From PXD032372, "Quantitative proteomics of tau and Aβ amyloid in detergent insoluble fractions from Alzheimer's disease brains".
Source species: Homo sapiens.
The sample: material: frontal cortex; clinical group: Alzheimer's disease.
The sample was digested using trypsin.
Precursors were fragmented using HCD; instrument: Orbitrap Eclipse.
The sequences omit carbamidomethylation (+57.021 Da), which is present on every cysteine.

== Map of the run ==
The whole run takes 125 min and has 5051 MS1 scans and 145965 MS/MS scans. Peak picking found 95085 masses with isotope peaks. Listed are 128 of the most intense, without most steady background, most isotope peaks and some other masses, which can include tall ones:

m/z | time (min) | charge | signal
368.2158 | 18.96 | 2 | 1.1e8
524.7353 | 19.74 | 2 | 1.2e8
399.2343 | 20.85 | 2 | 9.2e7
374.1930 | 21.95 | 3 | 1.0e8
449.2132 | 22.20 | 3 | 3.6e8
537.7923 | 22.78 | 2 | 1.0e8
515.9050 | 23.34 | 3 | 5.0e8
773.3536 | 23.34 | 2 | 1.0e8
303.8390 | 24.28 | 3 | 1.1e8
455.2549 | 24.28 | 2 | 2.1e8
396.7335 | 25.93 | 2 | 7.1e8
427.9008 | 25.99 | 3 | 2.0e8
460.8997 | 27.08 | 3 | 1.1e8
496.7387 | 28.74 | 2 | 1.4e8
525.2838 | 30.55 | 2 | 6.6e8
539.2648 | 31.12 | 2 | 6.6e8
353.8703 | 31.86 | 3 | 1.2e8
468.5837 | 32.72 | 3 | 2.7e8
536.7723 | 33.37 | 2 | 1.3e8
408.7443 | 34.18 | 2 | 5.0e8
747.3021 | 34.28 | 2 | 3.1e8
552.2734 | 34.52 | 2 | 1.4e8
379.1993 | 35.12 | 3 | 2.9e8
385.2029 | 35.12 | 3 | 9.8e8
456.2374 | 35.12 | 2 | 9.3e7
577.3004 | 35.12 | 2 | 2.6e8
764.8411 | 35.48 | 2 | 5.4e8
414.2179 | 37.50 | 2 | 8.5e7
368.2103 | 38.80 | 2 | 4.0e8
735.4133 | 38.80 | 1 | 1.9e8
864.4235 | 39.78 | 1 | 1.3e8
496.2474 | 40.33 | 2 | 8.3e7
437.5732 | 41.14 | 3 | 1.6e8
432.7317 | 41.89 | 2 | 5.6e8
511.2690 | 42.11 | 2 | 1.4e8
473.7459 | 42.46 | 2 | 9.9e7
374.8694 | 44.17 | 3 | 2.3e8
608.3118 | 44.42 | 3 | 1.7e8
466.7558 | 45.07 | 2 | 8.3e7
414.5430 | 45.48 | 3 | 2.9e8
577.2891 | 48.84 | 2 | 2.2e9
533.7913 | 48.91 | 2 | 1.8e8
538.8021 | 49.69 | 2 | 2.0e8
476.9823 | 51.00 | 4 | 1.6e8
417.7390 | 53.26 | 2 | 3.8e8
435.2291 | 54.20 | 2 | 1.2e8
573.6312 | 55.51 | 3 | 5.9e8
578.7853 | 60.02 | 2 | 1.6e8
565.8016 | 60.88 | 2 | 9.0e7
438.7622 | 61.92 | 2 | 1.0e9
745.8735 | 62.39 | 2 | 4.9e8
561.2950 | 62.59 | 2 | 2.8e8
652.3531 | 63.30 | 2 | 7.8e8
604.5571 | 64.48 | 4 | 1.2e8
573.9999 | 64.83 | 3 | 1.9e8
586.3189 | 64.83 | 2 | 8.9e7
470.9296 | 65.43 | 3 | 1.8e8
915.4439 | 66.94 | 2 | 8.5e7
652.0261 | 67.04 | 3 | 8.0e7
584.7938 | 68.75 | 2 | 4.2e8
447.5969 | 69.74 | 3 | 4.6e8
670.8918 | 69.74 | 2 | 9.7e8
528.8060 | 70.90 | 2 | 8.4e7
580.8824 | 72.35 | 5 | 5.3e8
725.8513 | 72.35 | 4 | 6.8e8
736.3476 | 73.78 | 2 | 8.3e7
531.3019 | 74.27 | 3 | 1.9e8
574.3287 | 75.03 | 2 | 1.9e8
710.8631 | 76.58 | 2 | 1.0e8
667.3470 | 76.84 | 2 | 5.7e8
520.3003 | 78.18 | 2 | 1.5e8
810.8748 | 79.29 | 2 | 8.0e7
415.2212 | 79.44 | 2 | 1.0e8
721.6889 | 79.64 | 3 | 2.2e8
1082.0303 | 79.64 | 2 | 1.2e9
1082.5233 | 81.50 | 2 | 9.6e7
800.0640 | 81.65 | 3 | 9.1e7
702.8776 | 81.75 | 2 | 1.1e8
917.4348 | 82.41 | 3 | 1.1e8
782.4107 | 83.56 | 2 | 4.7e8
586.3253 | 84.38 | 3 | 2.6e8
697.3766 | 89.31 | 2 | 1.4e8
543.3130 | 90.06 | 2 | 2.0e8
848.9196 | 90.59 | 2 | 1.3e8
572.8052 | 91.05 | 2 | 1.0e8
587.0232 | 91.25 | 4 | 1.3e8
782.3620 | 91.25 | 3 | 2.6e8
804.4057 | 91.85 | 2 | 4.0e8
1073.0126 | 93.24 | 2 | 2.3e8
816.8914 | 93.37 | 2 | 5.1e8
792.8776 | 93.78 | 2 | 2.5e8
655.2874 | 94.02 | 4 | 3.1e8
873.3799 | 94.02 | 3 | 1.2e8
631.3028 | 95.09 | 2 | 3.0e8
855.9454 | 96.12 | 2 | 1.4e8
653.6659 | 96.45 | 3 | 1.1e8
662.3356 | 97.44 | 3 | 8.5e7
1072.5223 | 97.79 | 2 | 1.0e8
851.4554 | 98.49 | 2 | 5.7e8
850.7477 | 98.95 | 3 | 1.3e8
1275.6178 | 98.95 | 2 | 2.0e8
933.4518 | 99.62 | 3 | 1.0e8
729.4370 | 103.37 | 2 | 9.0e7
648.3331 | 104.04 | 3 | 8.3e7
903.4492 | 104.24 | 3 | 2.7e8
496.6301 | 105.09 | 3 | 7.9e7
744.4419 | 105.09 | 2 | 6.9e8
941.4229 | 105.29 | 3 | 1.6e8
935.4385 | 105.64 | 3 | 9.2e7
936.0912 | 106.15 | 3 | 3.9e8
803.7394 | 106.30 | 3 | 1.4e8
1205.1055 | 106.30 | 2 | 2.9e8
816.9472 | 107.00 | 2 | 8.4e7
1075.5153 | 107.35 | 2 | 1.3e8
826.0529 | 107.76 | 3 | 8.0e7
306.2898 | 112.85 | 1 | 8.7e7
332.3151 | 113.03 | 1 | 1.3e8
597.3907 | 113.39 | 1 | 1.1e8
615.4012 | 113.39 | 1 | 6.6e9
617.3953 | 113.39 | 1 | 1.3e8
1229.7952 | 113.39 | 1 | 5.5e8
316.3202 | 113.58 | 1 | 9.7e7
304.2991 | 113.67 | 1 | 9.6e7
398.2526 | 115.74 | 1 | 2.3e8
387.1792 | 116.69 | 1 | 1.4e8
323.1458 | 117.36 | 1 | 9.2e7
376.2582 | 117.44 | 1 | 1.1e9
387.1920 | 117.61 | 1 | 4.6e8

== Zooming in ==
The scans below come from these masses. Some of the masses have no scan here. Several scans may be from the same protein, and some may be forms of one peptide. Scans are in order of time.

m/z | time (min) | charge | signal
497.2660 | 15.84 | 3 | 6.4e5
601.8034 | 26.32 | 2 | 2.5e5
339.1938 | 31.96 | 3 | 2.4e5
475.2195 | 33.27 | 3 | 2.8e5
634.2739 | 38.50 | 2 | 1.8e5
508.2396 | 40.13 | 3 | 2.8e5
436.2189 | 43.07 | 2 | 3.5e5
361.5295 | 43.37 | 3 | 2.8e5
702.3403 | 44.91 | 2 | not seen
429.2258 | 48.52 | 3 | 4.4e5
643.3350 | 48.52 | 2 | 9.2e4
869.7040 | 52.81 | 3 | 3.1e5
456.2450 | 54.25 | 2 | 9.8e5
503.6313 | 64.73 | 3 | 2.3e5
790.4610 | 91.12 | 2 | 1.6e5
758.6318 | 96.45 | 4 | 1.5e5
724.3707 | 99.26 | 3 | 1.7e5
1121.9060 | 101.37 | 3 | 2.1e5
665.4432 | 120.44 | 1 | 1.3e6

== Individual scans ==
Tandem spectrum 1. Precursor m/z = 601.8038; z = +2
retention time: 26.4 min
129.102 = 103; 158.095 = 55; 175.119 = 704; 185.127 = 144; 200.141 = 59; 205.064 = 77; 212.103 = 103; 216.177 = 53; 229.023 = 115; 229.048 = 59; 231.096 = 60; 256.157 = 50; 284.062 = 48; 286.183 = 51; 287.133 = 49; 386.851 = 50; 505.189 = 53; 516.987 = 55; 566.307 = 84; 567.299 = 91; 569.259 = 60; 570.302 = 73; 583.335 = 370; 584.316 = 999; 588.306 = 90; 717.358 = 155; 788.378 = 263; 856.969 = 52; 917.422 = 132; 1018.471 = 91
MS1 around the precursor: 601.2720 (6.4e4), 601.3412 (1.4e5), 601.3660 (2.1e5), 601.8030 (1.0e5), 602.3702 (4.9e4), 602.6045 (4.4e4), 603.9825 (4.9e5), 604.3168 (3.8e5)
Explained peaks: 175.119: y1; 788.378: y8; 717.358: y7; 185.127: b2; 917.422: y9; 1018.471: y10; 588.306: y6; 570.302: y6-H2O; 158.095: y1-NH3
Best candidate: LATEAEGTTGPR (high)
Source protein: Serine/threonine-protein kinase LMTK1 (AATK, Q6ZMQ8)

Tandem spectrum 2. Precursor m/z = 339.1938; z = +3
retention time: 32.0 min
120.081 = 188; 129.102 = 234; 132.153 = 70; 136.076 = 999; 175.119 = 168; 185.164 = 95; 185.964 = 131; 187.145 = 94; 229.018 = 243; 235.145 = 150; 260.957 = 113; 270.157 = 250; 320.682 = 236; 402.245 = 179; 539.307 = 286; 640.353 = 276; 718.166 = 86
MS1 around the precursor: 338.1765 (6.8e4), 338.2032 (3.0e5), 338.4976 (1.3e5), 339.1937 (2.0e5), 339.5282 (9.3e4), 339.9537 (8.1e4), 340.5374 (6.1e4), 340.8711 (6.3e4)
Explained peaks: 136.076: immonium Y; 539.307: y4; 640.353: y5; 270.157: y4²⁺; 320.682: y5²⁺; 402.245: y3; 175.119: y1; 235.145: a2
Best candidate: YVITHLNR (high)
Source protein: Rho GTPase-activating protein 5 (ARHGAP5, Q13017)

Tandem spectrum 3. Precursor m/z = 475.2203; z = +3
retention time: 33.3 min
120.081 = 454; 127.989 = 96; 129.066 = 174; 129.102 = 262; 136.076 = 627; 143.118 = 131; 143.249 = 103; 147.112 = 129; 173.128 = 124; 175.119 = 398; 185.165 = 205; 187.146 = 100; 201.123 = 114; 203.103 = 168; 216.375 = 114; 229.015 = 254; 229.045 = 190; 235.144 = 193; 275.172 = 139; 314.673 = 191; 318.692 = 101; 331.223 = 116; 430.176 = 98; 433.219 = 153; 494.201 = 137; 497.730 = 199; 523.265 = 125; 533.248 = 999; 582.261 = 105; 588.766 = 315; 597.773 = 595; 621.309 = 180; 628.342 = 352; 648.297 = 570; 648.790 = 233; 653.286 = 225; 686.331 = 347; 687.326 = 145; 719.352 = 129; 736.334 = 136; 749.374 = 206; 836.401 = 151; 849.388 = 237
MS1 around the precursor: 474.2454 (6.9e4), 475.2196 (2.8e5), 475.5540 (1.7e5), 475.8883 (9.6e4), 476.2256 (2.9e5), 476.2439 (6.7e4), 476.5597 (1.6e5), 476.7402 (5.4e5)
Explained peaks: 533.248: y8²⁺; 597.773: y9²⁺; 648.297: y10²⁺; 120.081: immonium F; 175.119: y1; 588.766: y9-H2O²⁺; 497.730: y7²⁺; 129.066: b2; 433.219: y6²⁺; 719.352: y5-NH3; 331.223: y2
Best candidate: GATEAEEEFERR (high)
Source protein: Serine/threonine-protein kinase LMTK1 (AATK, Q6ZMQ8)

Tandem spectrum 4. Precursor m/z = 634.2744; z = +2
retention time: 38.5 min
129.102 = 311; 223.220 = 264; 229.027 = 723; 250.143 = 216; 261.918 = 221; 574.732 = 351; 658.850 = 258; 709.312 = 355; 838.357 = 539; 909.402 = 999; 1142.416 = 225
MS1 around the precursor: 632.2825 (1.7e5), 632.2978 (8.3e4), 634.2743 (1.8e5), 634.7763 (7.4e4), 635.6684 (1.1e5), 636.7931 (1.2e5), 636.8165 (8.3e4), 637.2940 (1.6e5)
Explained peaks: 909.402: y7; 838.357: y6; 709.312: y5
Best candidate: GATEAEEEFER (fairly high)
Source protein: Serine/threonine-protein kinase LMTK1 (AATK, Q6ZMQ8)

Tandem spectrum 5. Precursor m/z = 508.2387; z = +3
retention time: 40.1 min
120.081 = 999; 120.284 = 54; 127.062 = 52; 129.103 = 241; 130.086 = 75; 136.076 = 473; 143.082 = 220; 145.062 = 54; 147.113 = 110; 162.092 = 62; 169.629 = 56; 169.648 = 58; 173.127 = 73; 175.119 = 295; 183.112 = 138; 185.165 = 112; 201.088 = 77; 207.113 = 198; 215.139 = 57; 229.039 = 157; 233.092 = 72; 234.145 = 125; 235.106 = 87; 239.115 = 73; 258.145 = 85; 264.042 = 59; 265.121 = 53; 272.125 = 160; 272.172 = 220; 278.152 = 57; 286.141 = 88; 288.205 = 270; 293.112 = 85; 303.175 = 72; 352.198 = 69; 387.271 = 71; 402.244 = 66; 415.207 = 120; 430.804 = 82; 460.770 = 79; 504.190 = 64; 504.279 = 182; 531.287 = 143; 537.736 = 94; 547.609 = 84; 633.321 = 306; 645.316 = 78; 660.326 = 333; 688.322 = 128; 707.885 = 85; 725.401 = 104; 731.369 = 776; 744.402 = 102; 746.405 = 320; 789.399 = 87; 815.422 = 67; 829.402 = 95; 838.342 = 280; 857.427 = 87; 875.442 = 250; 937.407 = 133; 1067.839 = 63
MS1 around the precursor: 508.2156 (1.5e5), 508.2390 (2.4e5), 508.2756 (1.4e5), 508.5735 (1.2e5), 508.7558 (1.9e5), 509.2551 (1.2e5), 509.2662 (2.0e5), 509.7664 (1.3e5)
Explained peaks: 120.081: immonium F; 838.342: y8; 129.103: y1-H2O; 207.113: a2; 937.407: y9; 688.322: y13²⁺; 234.145: y2; 147.113: y1; 537.736: y10²⁺; 235.106: b2; 130.086: y1-NH3; 352.198: int. ITH
Best candidate: FSITHVSDSDAESK (high)
Source protein: Serine/threonine-protein kinase LMTK1 (AATK, Q6ZMQ8)
Probable co-eluting peptide: DGLAEEVQR (2+, m/z 508.75): 175.119: y1; 286.141: b3; 303.175: y2; 402.244: y3; 531.287: y4; 731.369: y6

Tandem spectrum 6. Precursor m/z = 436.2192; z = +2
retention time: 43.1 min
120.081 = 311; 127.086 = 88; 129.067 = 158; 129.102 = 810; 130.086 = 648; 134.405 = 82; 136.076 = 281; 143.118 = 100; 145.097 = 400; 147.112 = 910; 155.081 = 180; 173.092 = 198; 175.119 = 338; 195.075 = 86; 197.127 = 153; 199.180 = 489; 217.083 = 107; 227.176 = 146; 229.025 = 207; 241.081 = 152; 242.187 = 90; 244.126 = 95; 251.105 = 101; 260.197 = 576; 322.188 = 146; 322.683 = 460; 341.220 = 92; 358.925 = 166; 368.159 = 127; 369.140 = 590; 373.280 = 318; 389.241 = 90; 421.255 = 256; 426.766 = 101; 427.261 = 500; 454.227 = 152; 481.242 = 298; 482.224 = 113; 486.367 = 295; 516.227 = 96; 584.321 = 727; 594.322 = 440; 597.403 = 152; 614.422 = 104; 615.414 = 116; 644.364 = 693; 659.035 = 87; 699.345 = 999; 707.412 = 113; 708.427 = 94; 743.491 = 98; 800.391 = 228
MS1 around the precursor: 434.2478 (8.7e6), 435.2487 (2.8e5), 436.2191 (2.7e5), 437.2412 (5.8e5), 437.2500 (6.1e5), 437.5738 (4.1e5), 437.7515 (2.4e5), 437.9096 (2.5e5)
Explained peaks: 699.345: y5; 584.321: y4; 145.097: a2; 175.119: y1; 120.081: immonium F; 136.076: immonium Y; 421.255: y3; 800.391: y6; 173.092: b2; 155.081: b2-H2O; 322.188: y2
Best candidate: ATDYVFR (high)
Source protein: Small G protein signaling modulator 1 (SGSM1, Q2NKQ1) (or a close relative)

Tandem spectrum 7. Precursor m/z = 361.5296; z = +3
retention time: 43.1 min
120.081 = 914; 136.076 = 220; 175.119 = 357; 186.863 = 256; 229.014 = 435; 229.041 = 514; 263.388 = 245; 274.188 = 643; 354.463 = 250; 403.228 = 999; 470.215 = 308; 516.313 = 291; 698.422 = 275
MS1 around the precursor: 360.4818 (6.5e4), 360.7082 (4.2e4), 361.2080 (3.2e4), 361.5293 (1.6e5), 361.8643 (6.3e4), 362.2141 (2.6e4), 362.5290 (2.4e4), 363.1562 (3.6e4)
Explained peaks: 403.228: y3; 120.081: immonium F; 274.188: y2; 175.119: y1; 470.215: b4; 516.313: y4
Best candidate: GQHFPIEVR (high)
Source protein: Signal transducer and activator of transcription 5B (STAT5B, P51692) (or a close relative)

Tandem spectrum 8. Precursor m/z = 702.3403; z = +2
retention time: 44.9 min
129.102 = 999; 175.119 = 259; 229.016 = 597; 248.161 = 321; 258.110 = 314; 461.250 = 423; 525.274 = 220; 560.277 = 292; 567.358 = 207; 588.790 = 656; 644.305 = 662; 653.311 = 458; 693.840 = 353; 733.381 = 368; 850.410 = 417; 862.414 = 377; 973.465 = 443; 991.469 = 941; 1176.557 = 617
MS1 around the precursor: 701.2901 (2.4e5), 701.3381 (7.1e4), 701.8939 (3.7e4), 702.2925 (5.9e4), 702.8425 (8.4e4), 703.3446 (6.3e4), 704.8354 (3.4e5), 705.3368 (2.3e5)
Explained peaks: none
Best candidate: unidentified

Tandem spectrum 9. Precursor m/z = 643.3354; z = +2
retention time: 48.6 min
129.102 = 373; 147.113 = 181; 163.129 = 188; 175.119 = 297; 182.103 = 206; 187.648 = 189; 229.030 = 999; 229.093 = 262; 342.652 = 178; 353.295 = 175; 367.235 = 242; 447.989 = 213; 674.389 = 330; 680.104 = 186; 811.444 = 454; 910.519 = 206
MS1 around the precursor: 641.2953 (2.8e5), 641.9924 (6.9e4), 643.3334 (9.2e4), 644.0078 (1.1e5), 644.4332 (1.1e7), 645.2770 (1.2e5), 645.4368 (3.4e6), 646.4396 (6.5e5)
Explained peaks: 811.444: y7; 674.389: y6; 175.119: y1; 229.093: b2; 910.519: y8
Best candidate: NNFVHSDLALR (high)
Source protein: Serine/threonine-protein kinase LMTK1 (AATK, Q6ZMQ8)

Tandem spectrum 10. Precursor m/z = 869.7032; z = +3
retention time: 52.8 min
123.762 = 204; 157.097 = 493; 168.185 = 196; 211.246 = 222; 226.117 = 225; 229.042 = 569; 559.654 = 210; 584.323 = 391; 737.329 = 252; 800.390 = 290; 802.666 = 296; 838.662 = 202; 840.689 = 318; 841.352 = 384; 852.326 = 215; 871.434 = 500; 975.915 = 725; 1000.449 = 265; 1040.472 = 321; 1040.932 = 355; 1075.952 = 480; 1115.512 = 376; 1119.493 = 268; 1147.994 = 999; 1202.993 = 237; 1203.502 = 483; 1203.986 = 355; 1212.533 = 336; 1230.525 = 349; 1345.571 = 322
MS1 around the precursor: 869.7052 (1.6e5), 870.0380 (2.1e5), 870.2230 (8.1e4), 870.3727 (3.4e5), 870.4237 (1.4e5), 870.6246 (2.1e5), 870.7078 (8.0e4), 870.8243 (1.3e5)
Explained peaks: 1147.994: y21²⁺; 975.915: y17²⁺; 871.434: y7; 157.097: a2; 1203.502: y22-NH3²⁺; 1075.952: y19²⁺; 584.323: y4; 1115.512: y9; 1230.525: y10; 1212.533: y10-H2O; 1345.571: y11; 800.390: y6; 737.329: y12²⁺; 1202.993: y22-H2O²⁺; 226.117: int. PQ
Best candidate: SPQGSAESTSSDKDDDEATDYVFR (fairly high)
Source protein: Small G protein signaling modulator 1 (SGSM1, Q2NKQ1)

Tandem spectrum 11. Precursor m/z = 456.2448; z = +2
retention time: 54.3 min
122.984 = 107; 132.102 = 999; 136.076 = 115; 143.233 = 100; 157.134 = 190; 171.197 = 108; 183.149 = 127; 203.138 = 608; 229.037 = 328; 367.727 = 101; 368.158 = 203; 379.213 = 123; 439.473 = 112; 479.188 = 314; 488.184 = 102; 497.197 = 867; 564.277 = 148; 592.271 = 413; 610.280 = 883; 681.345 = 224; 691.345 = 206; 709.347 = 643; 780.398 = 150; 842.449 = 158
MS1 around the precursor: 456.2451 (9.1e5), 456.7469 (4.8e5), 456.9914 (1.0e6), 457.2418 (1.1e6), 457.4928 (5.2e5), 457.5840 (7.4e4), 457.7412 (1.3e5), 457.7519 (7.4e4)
Explained peaks: 132.102: y1; 610.280: b5; 497.197: b4; 709.347: b6; 203.138: y2; 592.271: b5-H2O; 479.188: b4-H2O; 691.345: b6-H2O; 368.158: b3
Best candidate: ETHEIVAL (fairly high); else ETHEIVAI (very low)
I/L variants: identical fragment masses.
Source protein: Cyclin-dependent kinase 5 (CDK5, Q00535) (or a close relative)

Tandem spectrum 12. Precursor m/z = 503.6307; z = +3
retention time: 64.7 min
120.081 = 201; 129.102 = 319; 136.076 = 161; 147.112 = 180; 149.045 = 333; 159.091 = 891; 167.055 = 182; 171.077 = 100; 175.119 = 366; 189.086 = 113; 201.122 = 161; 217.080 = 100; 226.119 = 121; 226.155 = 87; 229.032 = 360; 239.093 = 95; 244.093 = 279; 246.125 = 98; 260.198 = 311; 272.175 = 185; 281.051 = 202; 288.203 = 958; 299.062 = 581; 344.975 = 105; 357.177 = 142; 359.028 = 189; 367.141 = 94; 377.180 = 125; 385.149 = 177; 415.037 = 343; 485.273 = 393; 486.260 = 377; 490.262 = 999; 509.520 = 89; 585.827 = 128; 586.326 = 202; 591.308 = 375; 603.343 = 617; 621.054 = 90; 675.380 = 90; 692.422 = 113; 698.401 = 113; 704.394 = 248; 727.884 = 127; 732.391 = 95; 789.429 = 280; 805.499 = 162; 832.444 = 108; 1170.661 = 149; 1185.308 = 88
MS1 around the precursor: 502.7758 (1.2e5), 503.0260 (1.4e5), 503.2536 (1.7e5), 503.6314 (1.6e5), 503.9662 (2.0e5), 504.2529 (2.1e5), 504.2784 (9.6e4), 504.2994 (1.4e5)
Explained peaks: 490.262: y4; 591.308: y5; 175.119: y1; 704.394: y6; 805.499: b7; 585.827: y10²⁺; 377.180: y3; 698.401: y12²⁺; 832.444: y7
Best candidate: LPKPQLQLTLSDR (high)
Source protein: Serine/threonine-protein kinase LMTK1 (AATK, Q6ZMQ8)

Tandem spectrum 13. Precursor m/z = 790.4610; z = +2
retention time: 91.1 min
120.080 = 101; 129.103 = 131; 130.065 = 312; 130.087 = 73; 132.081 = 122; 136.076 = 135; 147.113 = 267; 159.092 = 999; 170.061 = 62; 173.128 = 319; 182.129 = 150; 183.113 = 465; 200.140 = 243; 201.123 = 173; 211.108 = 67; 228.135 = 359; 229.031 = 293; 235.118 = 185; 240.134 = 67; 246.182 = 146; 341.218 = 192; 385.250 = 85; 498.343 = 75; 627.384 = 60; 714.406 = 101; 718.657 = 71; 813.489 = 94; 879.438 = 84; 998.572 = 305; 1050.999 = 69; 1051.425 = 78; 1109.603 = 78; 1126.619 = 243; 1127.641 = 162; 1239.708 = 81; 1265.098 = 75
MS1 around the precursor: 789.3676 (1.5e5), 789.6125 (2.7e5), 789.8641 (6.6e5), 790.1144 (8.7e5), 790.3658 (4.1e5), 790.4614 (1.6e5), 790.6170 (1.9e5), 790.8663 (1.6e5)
Explained peaks: 228.135: b2; 998.572: y9; 200.140: a2; 1126.619: y10; 341.218: b3; 714.406: y6; 813.489: y7; 385.250: y3; 1239.708: y11; 1109.603: y10-NH3; 498.343: y4; 211.108: b2-NH3; 627.384: y5
Best candidate: LNLLQGQVSELPLR (high)
Source protein: MRN complex-interacting protein (MRNIP, Q6NTE8)

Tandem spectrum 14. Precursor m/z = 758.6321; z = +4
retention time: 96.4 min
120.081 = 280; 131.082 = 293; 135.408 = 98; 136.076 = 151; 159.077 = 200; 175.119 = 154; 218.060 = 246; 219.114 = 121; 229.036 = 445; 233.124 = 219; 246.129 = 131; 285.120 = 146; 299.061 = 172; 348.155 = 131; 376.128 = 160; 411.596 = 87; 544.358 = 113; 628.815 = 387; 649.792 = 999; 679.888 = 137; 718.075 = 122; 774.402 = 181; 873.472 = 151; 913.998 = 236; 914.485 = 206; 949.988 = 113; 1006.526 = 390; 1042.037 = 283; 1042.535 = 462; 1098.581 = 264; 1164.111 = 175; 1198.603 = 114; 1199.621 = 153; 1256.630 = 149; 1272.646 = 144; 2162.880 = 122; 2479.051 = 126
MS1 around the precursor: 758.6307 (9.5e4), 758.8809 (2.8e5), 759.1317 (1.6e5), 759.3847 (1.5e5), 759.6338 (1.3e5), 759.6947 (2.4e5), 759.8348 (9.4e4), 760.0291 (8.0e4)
Explained peaks: 1042.535: y19²⁺ iso1; 1006.526: y18²⁺; 628.815: y11²⁺; 131.082: a2; 1042.037: y19²⁺; 120.081: immonium F; 1098.581: y20²⁺; 159.077: b2; 774.402: y6; 376.128: b4; 175.119: y1; 873.472: y7; 1256.630: y11; 348.155: int. FAE; 1198.603: y22²⁺; 544.358: y4
Best candidate: SAGCIFAELANAGRPLFPGNDVDDQLKR (fairly high)
Source protein: Cyclin-dependent kinase 5 (CDK5, Q00535)

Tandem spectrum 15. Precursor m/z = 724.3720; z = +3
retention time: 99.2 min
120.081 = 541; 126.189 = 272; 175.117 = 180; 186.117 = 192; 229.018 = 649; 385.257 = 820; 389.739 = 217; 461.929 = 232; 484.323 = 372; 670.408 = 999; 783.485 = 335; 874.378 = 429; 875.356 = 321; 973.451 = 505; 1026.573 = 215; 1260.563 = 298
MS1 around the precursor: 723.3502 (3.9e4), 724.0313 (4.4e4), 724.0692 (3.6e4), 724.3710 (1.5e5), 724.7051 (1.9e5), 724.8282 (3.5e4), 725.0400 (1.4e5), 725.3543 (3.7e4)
Explained peaks: 670.408: y5; 385.257: y3; 120.081: immonium F; 973.451: b7; 874.378: b6; 484.323: y4; 783.485: y6; 1260.563: b10; 1026.573: y8; 175.117: y1
Best candidate: YREDYFVTADQLWVPLR (high)
Source protein: Serine/threonine-protein kinase LMTK1 (AATK, Q6ZMQ8)

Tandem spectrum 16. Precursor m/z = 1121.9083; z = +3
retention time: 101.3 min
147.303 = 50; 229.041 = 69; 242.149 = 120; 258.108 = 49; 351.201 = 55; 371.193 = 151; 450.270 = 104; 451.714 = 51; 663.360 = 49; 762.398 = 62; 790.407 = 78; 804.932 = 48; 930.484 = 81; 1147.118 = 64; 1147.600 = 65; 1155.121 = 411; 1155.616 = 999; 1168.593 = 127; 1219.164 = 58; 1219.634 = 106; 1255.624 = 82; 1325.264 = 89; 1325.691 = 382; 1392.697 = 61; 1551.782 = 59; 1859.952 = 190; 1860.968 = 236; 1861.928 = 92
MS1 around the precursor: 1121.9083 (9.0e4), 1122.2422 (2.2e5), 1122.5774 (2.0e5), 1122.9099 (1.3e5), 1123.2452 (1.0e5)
Explained peaks: 1155.616: y22²⁺ iso1; 1155.121: y22²⁺; 1860.968: y17 iso1; 1859.952: y17; 371.193: b3; 1168.593: y10; 242.149: b2; 450.270: int. PPGVV; 1255.624: y11; 930.484: y17²⁺; 1392.697: y12; 1219.164: y24²⁺; 351.201: int. PPGV
Best candidate: LQELCAPDGAPPGVVPVLSAHSPSLGSEYFIR (fairly high)
Source protein: Serine/threonine-protein kinase LMTK1 (AATK, Q6ZMQ8)

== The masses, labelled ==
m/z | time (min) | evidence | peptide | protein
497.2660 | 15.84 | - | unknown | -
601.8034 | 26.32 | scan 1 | LATEAEGTTGPR | AATK
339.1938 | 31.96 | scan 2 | YVITHLNR | ARHGAP5
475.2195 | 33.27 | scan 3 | GATEAEEEFERR | AATK
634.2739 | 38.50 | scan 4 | GATEAEEEFER | AATK
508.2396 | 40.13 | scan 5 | FSITHVSDSDAESK | AATK
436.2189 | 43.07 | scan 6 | ATDYVFR | SGSM1 (or a close relative)
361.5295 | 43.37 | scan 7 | GQHFPIEVR | STAT5B (or a close relative)
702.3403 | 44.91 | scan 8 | unknown | -
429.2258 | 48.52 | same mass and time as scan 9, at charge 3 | NNFVHSDLALR | AATK
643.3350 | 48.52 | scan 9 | NNFVHSDLALR | AATK
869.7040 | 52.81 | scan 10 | SPQGSAESTSSDKDDDEATDYVFR | SGSM1
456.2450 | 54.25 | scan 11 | ETHEIVAL | CDK5 (or a close relative)
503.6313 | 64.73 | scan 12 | LPKPQLQLTLSDR | AATK
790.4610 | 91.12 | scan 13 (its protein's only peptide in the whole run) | LNLLQGQVSELPLR | MRNIP (rests on one peptide)
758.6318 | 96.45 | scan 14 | SAGCIFAELANAGRPLFPGNDVDDQLKR | CDK5
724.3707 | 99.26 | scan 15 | YREDYFVTADQLWVPLR | AATK
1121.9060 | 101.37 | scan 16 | LQELCAPDGAPPGVVPVLSAHSPSLGSEYFIR | AATK
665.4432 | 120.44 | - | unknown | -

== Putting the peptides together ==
- Scans 1, 3, 4, 5, 9, 12, 15 and 16: 8 peptides of Serine/threonine-protein kinase LMTK1 (AATK, Q6ZMQ8). These scans cover residues 247-257, 279-295, 358-370, 402-413, 502-533, 782-793 and 1347-1360 of its 1374 residues.
- Scans 6 and 10: 2 peptides of Small G protein signaling modulator 1 (SGSM1, Q2NKQ1). These scans cover residues 397-420 of its 1148 residues. 1 of the peptides could also come from a close relative.
- Scans 11 and 14: 2 peptides of Cyclin-dependent kinase 5 (CDK5, Q00535). These scans cover residues 25-32 and 187-214 of its 292 residues. 1 of the peptides could also come from a close relative.